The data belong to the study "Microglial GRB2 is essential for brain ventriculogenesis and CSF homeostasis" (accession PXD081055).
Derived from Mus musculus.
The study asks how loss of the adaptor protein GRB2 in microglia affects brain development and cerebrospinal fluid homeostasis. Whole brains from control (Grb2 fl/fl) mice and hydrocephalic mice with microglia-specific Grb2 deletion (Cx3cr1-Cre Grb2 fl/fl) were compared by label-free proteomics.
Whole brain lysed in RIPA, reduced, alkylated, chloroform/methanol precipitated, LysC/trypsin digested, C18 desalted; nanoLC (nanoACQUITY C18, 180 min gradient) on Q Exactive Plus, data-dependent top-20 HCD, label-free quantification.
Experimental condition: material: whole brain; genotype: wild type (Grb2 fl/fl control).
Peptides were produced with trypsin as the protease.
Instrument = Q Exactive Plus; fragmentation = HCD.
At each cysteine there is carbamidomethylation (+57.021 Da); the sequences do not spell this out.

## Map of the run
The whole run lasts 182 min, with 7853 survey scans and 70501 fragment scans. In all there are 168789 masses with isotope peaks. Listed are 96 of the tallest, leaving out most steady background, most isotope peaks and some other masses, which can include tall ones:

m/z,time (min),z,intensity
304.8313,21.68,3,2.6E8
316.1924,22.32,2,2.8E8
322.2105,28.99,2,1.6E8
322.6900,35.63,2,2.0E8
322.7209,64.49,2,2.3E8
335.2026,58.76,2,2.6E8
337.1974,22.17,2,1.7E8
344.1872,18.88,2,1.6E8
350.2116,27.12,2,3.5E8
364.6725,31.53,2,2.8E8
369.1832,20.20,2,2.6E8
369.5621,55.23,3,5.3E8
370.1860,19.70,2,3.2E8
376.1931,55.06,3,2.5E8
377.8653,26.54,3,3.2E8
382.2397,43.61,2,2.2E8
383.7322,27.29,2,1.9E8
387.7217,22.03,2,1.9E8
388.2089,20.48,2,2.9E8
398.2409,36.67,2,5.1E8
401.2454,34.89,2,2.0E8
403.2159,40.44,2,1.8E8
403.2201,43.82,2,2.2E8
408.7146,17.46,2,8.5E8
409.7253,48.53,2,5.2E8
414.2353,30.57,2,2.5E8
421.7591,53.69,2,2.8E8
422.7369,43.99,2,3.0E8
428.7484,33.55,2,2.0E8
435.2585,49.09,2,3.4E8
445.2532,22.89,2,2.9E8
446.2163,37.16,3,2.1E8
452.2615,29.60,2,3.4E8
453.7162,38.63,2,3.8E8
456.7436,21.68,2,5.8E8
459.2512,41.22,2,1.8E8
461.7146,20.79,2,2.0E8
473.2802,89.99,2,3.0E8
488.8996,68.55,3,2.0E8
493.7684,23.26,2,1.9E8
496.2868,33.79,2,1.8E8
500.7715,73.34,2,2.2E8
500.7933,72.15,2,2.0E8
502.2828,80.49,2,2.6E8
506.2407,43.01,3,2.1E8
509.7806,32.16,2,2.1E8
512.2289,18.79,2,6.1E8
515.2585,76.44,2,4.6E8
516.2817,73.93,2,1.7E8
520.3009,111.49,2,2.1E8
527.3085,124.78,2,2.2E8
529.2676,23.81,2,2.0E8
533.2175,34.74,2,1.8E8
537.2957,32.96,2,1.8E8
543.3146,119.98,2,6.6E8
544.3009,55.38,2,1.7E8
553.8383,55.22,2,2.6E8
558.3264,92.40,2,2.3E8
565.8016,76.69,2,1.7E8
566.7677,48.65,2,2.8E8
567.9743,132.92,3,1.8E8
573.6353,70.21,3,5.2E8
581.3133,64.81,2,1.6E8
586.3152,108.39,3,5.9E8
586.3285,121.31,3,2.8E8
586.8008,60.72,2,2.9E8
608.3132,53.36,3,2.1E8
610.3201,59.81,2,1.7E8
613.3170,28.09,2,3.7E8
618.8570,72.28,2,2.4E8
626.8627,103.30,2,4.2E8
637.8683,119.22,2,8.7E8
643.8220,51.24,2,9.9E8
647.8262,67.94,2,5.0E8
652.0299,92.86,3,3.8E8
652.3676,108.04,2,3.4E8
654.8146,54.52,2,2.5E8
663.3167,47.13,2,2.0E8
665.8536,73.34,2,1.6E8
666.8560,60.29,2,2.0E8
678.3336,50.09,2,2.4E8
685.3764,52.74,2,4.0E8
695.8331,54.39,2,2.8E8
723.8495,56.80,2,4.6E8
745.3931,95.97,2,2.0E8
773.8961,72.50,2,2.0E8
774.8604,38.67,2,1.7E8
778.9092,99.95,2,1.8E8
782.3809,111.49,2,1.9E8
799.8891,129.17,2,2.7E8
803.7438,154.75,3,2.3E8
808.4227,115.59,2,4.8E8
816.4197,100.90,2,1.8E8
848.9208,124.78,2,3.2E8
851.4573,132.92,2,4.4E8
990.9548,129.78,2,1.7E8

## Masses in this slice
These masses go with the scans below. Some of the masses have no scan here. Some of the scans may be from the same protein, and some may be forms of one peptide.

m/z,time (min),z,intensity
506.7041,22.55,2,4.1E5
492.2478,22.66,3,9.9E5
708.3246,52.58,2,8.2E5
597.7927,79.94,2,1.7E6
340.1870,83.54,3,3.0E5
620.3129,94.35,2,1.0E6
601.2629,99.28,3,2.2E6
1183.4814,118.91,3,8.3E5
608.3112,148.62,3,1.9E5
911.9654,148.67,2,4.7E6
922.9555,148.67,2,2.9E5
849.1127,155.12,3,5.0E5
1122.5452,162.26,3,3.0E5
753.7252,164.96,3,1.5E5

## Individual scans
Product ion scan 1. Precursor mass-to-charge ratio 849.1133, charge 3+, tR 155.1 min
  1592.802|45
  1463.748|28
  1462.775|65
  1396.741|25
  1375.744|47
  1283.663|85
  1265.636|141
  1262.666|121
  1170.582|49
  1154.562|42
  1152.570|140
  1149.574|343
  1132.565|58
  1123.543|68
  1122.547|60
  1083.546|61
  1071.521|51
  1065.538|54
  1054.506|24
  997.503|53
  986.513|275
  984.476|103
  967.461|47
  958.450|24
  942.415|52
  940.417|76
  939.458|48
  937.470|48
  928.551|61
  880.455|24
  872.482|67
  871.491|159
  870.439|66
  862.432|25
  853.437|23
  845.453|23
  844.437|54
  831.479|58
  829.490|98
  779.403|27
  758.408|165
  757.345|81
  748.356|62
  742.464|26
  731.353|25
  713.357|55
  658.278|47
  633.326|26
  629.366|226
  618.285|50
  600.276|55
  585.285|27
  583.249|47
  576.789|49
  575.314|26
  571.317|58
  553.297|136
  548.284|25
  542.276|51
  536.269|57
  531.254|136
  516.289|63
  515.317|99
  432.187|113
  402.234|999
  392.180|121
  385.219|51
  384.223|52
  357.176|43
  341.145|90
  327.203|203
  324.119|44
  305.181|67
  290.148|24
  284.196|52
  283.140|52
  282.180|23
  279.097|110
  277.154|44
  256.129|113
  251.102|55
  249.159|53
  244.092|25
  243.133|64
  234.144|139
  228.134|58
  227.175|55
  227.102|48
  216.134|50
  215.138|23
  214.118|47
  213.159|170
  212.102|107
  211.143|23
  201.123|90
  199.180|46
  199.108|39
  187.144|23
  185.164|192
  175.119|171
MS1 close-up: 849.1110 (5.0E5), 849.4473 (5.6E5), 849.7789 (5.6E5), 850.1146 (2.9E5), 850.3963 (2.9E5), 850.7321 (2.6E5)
Possible identities: {"LVNPEPGYNVSLLYDLENLPASK": "confident"}
Protein: Actin-related protein 2/3 complex subunit 2 (Arpc2, Q9CVB6)
Ions assigned:
y(4): 402.234
y(10): 1149.574
y(9): 986.513
y(6): 629.366
b(3): 327.203
a(2): 185.164
b(2): 213.159
y(7): 758.408
y(8): 871.491
b(12)-H2O: 1265.636
b(11)-H2O: 1152.570
y(2): 234.144
b(5): 553.297
internal-PGYNV: 531.254
internal-LYD: 392.180
y(11): 1262.666
internal-PAS: 256.129
internal-PGYN: 432.187
internal-YD: 279.097
internal-NP: 212.102
b(9): 984.476
y(5): 515.317
internal-NPE: 341.145
internal-SL: 201.123
b(12): 1283.663
y(3): 305.181
b(8): 870.439
y(13): 1462.775
internal-LE: 243.133
b(10): 1083.546
y(10)-NH3: 1132.565
internal-NL: 228.134
b(5)-NH3: 536.269
internal-YD-CO: 251.102
internal-LL: 227.175
b(10)-H2O: 1065.538
y(5)-H2O++: 249.159
y(4)-H2O: 384.223
y(2)-H2O: 216.134
internal-PGYNVS: 618.285
b(11): 1170.582
internal-PE: 227.102
y(12): 1375.744
internal-PEPGYN: 658.278
internal-VN: 214.118
b(9)-NH3: 967.461
internal-LL-CO: 199.180
internal-LY: 277.154
internal-LEN: 357.176
internal-PE-CO: 199.108
b(6)-NH3: 633.326
b(13): 1396.741
internal-EN: 244.092
internal-LE-CO: 215.138
internal-LP: 211.143
internal-LPA: 282.180

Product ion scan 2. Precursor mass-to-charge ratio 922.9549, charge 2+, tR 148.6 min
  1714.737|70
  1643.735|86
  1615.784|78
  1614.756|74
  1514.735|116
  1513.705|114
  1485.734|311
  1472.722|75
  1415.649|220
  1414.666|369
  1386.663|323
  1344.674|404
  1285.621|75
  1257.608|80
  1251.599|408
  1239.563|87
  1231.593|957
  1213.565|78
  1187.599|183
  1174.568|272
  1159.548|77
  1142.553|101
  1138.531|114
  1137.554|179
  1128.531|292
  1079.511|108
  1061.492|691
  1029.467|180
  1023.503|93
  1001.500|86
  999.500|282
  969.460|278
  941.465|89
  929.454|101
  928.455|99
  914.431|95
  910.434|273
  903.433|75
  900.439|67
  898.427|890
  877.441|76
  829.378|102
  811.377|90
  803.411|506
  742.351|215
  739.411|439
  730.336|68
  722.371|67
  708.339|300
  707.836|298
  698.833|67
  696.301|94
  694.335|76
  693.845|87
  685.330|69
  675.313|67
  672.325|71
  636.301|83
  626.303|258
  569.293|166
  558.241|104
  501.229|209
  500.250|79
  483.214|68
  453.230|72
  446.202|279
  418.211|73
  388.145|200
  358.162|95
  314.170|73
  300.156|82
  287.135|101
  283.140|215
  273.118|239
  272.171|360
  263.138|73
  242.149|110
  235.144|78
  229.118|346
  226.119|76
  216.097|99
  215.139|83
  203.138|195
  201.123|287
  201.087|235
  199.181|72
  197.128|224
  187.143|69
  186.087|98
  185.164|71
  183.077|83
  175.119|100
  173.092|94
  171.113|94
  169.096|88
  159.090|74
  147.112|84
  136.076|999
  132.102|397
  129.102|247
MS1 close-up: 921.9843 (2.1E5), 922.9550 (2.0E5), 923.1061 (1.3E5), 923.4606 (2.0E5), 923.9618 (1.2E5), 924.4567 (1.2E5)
Possible identities: no peptide assigned

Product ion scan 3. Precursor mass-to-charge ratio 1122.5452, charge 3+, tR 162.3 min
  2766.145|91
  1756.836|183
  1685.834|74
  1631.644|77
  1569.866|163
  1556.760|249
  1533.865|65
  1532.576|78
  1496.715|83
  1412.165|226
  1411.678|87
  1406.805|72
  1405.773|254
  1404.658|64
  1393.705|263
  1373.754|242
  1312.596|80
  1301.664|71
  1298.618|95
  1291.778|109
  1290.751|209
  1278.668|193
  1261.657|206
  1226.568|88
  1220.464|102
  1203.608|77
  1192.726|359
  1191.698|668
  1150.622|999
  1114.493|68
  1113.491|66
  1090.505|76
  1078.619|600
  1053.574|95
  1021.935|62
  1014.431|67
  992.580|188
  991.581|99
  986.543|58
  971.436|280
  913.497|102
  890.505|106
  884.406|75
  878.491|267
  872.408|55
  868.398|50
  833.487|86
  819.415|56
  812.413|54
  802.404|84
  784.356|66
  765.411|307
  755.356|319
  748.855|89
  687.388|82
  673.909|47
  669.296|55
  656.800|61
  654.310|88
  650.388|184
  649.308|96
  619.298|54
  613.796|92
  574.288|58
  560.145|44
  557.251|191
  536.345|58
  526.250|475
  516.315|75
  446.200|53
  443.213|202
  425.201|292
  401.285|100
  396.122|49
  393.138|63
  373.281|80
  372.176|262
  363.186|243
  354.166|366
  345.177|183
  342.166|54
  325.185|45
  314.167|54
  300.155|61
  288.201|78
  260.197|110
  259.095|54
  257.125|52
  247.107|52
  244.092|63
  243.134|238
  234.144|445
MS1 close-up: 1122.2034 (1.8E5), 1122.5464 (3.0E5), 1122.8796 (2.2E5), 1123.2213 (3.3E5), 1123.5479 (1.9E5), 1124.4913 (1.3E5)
Possible identities: {"AQPPCGGTVNSSGVLALAEYDQPYGGFLDILR": "fairly confident"}
Protein: Cyclin-G-associated kinase (Gak, Q99KY4)
Ions assigned:
y(10): 1150.622
y(12): 1393.705
y(13): 1556.760
y(11)-NH3: 1261.657
y(11): 1278.668
y(15): 1756.836
y(8): 890.505
y(3): 401.285
y(9): 1053.574
y(7): 833.487
b(16): 1496.715
b(14): 1312.596
y(2): 288.201
y(4): 516.315
y(14): 1685.834
internal-QPYG: 446.200
b(9): 868.398

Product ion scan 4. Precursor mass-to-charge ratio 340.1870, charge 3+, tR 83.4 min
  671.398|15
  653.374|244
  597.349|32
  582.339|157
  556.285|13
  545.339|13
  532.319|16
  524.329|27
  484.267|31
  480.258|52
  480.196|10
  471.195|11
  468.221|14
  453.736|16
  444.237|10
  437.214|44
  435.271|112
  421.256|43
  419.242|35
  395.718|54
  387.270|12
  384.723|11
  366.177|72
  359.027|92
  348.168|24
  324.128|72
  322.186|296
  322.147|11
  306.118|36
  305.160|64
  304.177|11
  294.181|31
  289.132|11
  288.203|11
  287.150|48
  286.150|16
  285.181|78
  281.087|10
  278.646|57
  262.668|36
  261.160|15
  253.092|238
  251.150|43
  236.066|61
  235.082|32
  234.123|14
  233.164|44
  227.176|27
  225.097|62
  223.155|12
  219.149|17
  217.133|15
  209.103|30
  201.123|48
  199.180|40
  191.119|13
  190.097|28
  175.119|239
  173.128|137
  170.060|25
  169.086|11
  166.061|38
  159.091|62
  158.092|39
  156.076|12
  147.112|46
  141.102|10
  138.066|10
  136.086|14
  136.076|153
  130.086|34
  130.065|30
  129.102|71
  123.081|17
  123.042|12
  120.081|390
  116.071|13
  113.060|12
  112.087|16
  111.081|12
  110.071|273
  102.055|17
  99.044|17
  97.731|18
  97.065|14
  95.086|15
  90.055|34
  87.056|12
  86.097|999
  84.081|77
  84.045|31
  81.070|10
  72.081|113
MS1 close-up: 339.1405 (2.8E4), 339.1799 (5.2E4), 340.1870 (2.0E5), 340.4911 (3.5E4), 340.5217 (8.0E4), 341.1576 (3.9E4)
Possible identities: {"LDHAFLFR": "confident"}
Protein: Calcium-dependent secretion activator 2 (Cadps2, Q8BYR5)
Ions assigned:
immonium L/I: 86.097
immonium F: 120.081
y(2): 322.186
immonium H: 110.071
y(5): 653.374
y(1): 175.119
internal-DH: 253.092
y(4): 582.339
y(3): 435.271
internal-DHA: 324.128
b(3): 366.177
y(2)-NH3: 305.160
internal-DH-CO: 225.097
y(6)++: 395.718
a(2): 201.123
b(4): 437.214
internal-FL-CO: 233.164
y(1)-NH3: 158.092
internal-HA: 209.103
b(3)-H2O: 348.168
immonium R-NH3: 112.087
internal-FL: 261.160
internal-DHAF: 471.195
y(2)-H2O: 304.177

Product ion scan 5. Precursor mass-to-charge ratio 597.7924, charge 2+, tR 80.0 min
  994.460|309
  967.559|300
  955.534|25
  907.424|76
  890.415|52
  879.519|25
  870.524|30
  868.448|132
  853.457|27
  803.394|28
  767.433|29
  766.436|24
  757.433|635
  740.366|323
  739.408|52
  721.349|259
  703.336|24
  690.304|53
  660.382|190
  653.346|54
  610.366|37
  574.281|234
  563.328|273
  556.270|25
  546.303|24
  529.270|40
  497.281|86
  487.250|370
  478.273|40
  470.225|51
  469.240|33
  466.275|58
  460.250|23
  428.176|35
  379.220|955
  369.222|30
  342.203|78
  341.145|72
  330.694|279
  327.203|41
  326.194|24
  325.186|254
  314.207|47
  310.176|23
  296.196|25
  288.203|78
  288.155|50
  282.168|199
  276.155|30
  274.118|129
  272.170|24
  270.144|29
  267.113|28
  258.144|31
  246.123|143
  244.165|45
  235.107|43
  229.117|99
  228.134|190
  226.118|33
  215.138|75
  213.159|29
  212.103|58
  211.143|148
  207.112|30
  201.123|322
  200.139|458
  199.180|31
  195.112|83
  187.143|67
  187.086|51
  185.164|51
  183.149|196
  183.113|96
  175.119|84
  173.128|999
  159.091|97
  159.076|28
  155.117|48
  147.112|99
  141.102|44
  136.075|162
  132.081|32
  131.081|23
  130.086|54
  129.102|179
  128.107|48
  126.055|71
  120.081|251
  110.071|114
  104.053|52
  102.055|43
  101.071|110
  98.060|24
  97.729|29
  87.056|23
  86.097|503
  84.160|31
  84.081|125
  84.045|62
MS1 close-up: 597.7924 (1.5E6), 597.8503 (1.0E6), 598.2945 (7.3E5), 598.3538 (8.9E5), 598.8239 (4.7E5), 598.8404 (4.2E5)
Possible identities: {"TVSWFSPNEK": "confident"}
Protein: Leukocyte surface antigen CD47 (Cd47, Q61735)
Ions assigned:
a(2): 173.128
y(4): 487.250
b(2): 201.123
y(8): 994.460
y(6): 721.349
immonium F: 120.081
y(5): 574.281
y(1)-H2O: 129.102
immonium K-NH3: 84.081
y(1): 147.112
immonium W: 159.091
b(2)-H2O: 183.113
y(7): 907.424
internal-PNE: 341.145
immonium E-H2O: 84.045
y(1)-NH3: 130.086
y(4)-NH3: 470.225
b(3): 288.155
immonium E: 102.055
internal-SPNE: 428.176
y(4)-H2O: 469.240
y(2)-H2O: 258.144
y(2): 276.155
b(3)-H2O: 270.144
y(5)-H2O: 556.270
y(6)-H2O: 703.336
immonium N: 87.056
Further peaks fit a co-eluting peptide: NLPLPPPPPPR (2+), giving y(1) 175.119, b(2) 228.134, y(2) 272.170, b(3) 325.186, y(3) 369.222, y(4) 466.275, y(5) 563.328, y(6) 660.382, y(7) 757.433

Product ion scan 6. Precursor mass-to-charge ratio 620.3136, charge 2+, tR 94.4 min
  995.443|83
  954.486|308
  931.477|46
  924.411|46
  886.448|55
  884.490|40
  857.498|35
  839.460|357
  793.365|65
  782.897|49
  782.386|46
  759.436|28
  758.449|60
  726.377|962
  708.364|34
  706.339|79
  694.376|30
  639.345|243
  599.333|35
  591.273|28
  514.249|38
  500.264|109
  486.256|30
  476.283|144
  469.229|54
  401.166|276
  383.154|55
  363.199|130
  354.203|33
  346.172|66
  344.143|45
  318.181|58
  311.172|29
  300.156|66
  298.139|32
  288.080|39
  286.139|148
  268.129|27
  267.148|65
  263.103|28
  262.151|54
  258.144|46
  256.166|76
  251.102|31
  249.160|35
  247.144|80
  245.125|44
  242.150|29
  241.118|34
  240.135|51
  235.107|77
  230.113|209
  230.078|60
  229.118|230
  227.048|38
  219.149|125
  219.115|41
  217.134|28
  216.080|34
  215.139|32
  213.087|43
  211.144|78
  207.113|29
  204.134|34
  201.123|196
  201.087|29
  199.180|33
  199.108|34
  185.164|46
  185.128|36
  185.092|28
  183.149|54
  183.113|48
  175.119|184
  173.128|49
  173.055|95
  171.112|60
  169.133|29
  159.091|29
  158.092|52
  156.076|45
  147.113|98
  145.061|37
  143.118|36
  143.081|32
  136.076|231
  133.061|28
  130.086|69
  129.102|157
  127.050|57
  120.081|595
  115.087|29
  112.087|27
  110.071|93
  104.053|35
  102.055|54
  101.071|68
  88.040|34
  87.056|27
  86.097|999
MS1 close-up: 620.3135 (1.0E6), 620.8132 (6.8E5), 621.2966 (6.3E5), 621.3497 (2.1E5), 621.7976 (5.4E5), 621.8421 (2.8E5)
Possible identities: {"GDLDISYITSR": "confident"}
Protein: Cyclin-G-associated kinase (Gak, Q99KY4)
Ions assigned:
immonium L/I: 86.097
y(6): 726.377
y(7): 839.460
y(8): 954.486
b(4): 401.166
y(5): 639.345
immonium Y: 136.076
internal-DL: 229.118
internal-IS: 201.123
y(1): 175.119
b(3): 286.139
y(4): 476.283
y(3): 363.199
b(2): 173.055
y(3)-NH3: 346.172
b(4)-H2O: 383.154
y(2): 262.151
y(1)-NH3: 158.092
internal-IS-CO: 173.128
internal-IS-H2O: 183.113
a(3): 258.144
internal-DLD: 344.143
y(2)-NH3: 245.125
b(5): 514.249
a(2): 145.061
immonium D: 88.040
y(6)-H2O: 708.364
internal-IT: 215.139
internal-SY: 251.102
a(5): 486.256
y(5)-H2O++: 311.172
immonium R-NH3: 112.087
b(3)-H2O: 268.129

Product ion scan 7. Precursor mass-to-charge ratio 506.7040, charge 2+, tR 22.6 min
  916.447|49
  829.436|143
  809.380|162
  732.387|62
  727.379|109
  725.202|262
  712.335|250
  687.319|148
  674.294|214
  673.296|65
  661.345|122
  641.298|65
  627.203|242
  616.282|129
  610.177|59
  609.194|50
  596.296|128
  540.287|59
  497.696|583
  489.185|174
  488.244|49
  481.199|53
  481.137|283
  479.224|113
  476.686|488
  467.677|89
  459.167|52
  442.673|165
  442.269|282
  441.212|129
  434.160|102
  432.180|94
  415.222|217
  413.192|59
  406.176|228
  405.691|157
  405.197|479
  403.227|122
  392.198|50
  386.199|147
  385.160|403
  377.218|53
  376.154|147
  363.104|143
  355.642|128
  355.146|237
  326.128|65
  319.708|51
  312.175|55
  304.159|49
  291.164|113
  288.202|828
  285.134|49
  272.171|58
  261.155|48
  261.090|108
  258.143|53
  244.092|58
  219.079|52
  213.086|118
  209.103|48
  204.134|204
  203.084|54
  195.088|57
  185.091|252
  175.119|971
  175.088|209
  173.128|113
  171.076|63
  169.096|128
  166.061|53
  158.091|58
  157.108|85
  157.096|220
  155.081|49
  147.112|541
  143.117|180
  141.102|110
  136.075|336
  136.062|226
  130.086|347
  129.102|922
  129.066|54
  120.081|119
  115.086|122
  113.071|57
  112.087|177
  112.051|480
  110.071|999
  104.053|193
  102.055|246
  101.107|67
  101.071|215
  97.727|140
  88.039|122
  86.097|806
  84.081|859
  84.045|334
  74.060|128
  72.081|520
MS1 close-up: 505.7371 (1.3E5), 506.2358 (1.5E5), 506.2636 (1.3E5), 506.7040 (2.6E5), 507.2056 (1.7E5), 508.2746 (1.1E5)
Possible identities: no reliable match

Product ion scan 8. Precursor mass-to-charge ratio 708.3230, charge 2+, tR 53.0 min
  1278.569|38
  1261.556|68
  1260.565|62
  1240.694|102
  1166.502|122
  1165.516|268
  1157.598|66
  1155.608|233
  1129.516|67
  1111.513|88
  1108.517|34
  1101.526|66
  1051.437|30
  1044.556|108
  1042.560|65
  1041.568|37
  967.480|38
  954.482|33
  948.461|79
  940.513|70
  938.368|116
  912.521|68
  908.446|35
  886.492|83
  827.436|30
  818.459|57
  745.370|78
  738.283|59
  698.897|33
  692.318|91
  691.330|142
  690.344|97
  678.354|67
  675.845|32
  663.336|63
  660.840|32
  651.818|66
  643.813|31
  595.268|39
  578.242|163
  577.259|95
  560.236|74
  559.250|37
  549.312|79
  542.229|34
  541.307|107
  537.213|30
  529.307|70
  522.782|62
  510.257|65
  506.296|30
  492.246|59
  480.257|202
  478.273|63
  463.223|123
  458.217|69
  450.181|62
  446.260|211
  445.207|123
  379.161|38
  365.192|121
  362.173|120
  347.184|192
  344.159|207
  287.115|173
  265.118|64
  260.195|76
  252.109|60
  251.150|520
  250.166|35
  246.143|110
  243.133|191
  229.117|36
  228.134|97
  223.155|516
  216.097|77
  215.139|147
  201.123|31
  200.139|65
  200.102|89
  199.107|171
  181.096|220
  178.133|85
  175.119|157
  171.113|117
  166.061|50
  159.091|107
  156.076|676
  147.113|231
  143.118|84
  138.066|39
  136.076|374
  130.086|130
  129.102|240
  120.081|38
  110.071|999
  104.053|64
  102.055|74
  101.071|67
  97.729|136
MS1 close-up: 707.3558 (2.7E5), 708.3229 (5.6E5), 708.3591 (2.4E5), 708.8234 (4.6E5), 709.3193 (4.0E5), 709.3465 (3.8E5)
Possible identities: {"HLNLAENSSYMH": "confident"}
Protein: Protein kinase C and casein kinase substrate in neurons protein 1 (Pacsin1, Q61644)
Ions assigned:
immonium H: 110.071
y(1): 156.076
b(2): 251.150
a(2): 223.155
immonium Y: 136.076
b(3)-H2O: 347.184
y(2): 287.115
b(3): 365.192
y(8): 938.368
internal-LN: 228.134
b(10)-H2O: 1111.513
b(5): 549.312
b(9)-H2O: 948.461
immonium E: 102.055
y(11)-NH3: 1261.556
b(6): 678.354
b(10): 1129.516
a(10): 1101.526
internal-LN-CO: 200.139
immonium M: 104.053
b(4): 478.273
b(11): 1260.565
y(3): 450.181
y(6): 738.283
y(1)-H2O: 138.066
y(11): 1278.569
y(9): 1051.437
y(4): 537.213

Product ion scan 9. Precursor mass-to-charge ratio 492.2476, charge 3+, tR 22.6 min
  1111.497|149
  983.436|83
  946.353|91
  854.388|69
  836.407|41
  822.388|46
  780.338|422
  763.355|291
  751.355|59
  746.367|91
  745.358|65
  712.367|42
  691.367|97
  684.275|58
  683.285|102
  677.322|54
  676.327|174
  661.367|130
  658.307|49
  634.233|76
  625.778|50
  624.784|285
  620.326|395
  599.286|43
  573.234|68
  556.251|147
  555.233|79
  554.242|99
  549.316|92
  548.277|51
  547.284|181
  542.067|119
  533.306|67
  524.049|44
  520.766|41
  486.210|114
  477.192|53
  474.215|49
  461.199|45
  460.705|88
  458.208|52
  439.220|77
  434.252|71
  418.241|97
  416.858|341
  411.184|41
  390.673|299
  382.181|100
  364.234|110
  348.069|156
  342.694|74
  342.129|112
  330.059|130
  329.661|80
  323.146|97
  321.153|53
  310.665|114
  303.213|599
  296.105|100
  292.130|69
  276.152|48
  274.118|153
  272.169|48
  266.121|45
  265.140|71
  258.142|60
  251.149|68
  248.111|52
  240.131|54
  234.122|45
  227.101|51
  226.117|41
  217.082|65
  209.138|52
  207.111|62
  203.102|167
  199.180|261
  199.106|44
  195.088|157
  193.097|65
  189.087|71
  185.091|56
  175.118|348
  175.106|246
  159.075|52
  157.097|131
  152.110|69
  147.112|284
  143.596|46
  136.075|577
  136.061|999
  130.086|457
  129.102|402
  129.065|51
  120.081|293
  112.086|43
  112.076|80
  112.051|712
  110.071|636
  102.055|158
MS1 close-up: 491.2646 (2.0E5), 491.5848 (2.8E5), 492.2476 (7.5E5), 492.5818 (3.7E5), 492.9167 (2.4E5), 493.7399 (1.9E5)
Possible identities: {"IIHGAGYSEEDKR": "confident"}
Protein: Guanine nucleotide-binding protein subunit alpha-11 (Gna11, P21278)
Ions assigned:
immonium H: 110.071
y(2): 303.213
immonium Y: 136.075
y(1): 175.118
y(11)+++: 416.858
y(6): 763.355
y(11)++: 624.784
a(2): 199.180
y(4): 547.284
y(5): 676.327
immonium E: 102.055
y(10): 1111.497
y(10)++: 556.251
b(3): 364.234
y(6)++: 382.181
y(3): 418.241
internal-HGAG: 323.146
b(6): 549.316
y(8): 983.436
y(5)-H2O++: 329.661
y(4)-H2O++: 265.140
y(2)++: 152.110
internal-AGY: 292.130
y(6)-H2O: 745.358
y(5)-H2O: 658.307
y(2)-NH3++: 143.596
immonium R-NH3: 112.086
b(7): 712.367

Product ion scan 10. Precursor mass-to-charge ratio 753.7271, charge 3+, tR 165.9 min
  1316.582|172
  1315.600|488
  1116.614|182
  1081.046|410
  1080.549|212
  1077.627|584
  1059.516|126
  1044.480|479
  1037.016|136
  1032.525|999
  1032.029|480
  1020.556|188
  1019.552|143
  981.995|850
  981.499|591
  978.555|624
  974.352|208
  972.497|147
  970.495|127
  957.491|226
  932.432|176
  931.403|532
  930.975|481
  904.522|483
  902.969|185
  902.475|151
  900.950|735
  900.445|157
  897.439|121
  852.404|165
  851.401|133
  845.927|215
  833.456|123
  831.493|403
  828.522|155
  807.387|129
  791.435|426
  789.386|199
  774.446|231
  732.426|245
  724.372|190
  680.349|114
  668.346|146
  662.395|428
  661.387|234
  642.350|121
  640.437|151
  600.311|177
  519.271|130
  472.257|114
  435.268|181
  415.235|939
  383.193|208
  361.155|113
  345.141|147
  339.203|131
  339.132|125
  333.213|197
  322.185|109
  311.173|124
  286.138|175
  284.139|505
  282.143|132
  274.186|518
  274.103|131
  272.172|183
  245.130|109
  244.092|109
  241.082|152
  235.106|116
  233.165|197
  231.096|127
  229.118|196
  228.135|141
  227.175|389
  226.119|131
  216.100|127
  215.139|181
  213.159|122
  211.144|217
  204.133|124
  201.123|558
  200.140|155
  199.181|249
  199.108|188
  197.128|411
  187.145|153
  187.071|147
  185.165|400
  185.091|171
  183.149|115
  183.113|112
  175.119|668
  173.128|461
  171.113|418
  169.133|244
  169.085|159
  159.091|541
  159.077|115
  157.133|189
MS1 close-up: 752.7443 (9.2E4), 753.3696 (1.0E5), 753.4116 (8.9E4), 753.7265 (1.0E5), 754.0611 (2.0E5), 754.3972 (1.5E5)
Possible identities: {"VPTTGIIEYPFDLENIIFR with a sodium ion in place of a proton (+21.982 Da); the site is not settled": "fairly confident"}
Protein: Guanine nucleotide-binding protein subunit alpha-11 (Gna11, P21278) (or a close relative)
Ions assigned:
y(17)++ iso1: 1032.525
y(16)++ iso1: 981.995
y(1): 175.119
y(16)++: 981.499
y(7): 904.522
y(15)++: 930.975
y(17)++: 1032.029
y(5): 662.395
y(6): 791.435
b(2): 197.128
y(18)++ iso1: 1081.046
a(2): 169.133
y(13)++: 845.927
y(18)++: 1080.549
y(12)++: 789.386
y(14)++ iso1: 902.969
y(3): 435.268
y(14)++: 902.475
y(16)-H2O++: 972.497
y(8): 1019.552
y(2): 322.185

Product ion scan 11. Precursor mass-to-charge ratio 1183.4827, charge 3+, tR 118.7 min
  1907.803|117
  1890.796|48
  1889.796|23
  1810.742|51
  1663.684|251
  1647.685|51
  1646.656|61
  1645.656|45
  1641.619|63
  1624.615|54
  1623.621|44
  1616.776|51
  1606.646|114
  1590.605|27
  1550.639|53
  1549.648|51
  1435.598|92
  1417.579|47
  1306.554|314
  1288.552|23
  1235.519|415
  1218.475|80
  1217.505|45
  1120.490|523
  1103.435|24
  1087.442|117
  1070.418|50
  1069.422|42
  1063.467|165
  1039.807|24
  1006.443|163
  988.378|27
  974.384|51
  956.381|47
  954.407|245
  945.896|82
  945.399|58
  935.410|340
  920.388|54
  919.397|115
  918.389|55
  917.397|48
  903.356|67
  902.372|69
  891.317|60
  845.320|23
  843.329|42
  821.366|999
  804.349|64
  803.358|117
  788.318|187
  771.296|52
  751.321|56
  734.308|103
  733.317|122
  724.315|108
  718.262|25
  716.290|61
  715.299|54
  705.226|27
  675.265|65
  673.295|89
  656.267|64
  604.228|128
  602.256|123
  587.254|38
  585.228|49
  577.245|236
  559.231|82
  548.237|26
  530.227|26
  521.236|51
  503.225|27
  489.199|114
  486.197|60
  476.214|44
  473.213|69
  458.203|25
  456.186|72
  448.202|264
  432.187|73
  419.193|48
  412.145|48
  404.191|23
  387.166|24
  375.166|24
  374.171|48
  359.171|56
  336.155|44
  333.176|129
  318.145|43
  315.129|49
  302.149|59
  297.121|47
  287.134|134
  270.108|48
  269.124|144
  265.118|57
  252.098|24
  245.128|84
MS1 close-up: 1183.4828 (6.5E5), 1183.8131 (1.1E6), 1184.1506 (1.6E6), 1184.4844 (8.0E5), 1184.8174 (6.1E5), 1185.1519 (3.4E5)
Possible identities: {"GQTYATEWSDDESGNPFGGNEAN(deam)GGANPFEDDAK": "confident"}
Protein: Protein kinase C and casein kinase substrate in neurons protein 1 (Pacsin1, Q61644)
Ions assigned:
y(7): 821.366
y(11): 1120.490
y(12): 1235.519
y(8): 935.410
y(13): 1306.554
y(4): 448.202
y(17): 1663.684
y(19)++: 954.407
y(5): 577.245
y(10): 1063.467
y(9): 1006.443
b(3)-H2O: 269.124
b(3): 287.134
y(3): 333.176
internal-PFEDD: 604.228
internal-PFGGNE: 602.256
b(7)-H2O: 733.317
y(7)-H2O: 803.358
y(19): 1907.803
b(8)-H2O: 919.397
y(16): 1606.646
internal-PFED: 489.199
y(6): 724.315
y(14): 1435.598
internal-PF: 245.128
y(5)-H2O: 559.231
y(19)-NH3++: 945.896
y(12)-NH3: 1218.475
b(4)-H2O: 432.187
internal-PFGGN: 473.213
internal-PFEDDA: 675.265
y(7)-NH3: 804.349
b(15): 1641.619
y(17)-NH3: 1646.656
internal-PFG: 302.149
y(19)-H2O++: 945.399
internal-TY: 265.118
internal-NPF: 359.171
b(7): 751.321
y(8)-NH3: 918.389
b(15)-NH3: 1624.615
b(8)-NH3: 920.388
y(15) iso1: 1550.639
y(18): 1810.742
b(5): 521.236
y(15): 1549.648
internal-NEA: 315.129
y(8)-H2O: 917.397
b(3)-NH3: 270.108
internal-PFE: 374.171
y(19)-NH3: 1890.796
internal-NEA-H2O: 297.121
y(14)-H2O: 1417.579
y(12)-H2O: 1217.505
y(17)-H2O: 1645.656
b(15)-H2O: 1623.621
internal-TYA: 336.155
internal-TYA-H2O: 318.145
b(5)-H2O: 503.225
y(13)-H2O: 1288.552
y(19)-H2O: 1889.796

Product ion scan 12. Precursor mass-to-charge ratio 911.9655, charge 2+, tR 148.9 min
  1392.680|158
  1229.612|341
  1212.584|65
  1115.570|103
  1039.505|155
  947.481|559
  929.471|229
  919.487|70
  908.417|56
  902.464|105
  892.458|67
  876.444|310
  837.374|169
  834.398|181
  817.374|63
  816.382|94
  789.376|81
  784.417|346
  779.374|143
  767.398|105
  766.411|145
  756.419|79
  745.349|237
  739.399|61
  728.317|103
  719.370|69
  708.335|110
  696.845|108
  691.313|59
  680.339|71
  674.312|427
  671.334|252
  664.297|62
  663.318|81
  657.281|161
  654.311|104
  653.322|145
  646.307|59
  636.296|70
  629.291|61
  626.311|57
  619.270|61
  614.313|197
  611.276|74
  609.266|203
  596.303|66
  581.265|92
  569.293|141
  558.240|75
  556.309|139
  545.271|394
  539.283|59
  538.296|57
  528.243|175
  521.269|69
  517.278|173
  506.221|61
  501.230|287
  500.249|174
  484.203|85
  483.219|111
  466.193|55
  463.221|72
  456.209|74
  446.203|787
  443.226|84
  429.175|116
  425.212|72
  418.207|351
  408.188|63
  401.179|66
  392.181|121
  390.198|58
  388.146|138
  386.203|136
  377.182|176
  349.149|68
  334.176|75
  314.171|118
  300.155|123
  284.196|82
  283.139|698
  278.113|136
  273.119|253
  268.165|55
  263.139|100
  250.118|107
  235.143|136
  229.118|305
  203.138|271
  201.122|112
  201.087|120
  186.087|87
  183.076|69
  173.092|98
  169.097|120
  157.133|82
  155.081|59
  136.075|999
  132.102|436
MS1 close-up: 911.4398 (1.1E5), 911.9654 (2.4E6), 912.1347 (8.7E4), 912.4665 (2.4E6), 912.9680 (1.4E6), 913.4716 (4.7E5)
Possible identities: {"LDSGQLGLYPANYVEAI": "confident"}
Protein: Protein kinase C and casein kinase substrate in neurons protein 1 (Pacsin1, Q61644)
Ions assigned:
immonium Y: 136.075
internal-YPAN: 446.203
internal-PAN: 283.139
b(9): 947.481
y(1): 132.102
internal-PANYVE: 674.312
internal-PANYV: 545.271
b(8): 784.417
b(12): 1229.612
y(8): 876.444
b(2): 229.118
b(5): 501.230
y(2): 203.138
internal-SGQ: 273.119
b(7): 671.334
b(9)-H2O: 929.471
b(6): 614.313
internal-NYV: 377.182
b(13): 1392.680
y(9): 1039.505
b(8)-H2O: 766.411
b(7)-H2O: 653.322
internal-DSGQ: 388.146
internal-SGQL: 386.203
internal-VEA: 300.155
internal-YVE: 392.181
y(3)-H2O: 314.171
a(2): 201.122
b(5)-H2O: 483.219
b(8)-NH3: 767.398
b(7)-NH3: 654.311
b(11): 1115.570
b(5)-NH3: 484.203
internal-LGL: 284.196
a(8): 756.419
internal-GLY: 334.176
internal-YVEA: 463.221
a(9): 919.487
internal-ANY: 349.149
b(6)-H2O: 596.303
b(12)-NH3: 1212.584
internal-NYVE: 506.221

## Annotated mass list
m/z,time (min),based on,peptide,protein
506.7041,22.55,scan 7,unknown,-
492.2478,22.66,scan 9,IIHGAGYSEEDKR,Gna11
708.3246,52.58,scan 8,HLNLAENSSYMH,Pacsin1
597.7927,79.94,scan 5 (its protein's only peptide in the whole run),TVSWFSPNEK,Cd47 (rests on one peptide)
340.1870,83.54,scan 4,LDHAFLFR,Cadps2
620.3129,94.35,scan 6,GDLDISYITSR,Gak
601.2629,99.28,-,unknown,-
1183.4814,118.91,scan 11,GQTYATEWSDDESGNPFGGNEAN(deam)GGANPFEDDAK,Pacsin1
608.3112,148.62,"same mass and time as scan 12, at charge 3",LDSGQLGLYPANYVEAI,Pacsin1
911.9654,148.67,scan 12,LDSGQLGLYPANYVEAI,Pacsin1
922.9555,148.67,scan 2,unknown,-
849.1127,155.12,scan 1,LVNPEPGYNVSLLYDLENLPASK,Arpc2
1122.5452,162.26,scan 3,AQPPCGGTVNSSGVLALAEYDQPYGGFLDILR,Gak
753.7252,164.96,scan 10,VPTTGIIEYPFDLENIIFR with a sodium ion in place of a proton (+21.982 Da) (unlocalised),Gna11 (or a close relative)

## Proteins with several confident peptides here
- Scans 3 and 6: 2 peptides of Cyclin-G-associated kinase (Gak, Q99KY4). These scans cover residues 346-377 and 404-414 of its 1305 residues.
- Scans 8, 11 and 12: 3 peptides of Protein kinase C and casein kinase substrate in neurons protein 1 (Pacsin1, Q61644). These scans cover residues 252-263, 350-383 and 425-441 of its 441 residues.
- Scans 9 and 10: 2 peptides of Guanine nucleotide-binding protein subunit alpha-11 (Gna11, P21278). These scans cover residues 61-73 and 184-202 of its 359 residues. 1 of the peptides could also come from a close relative.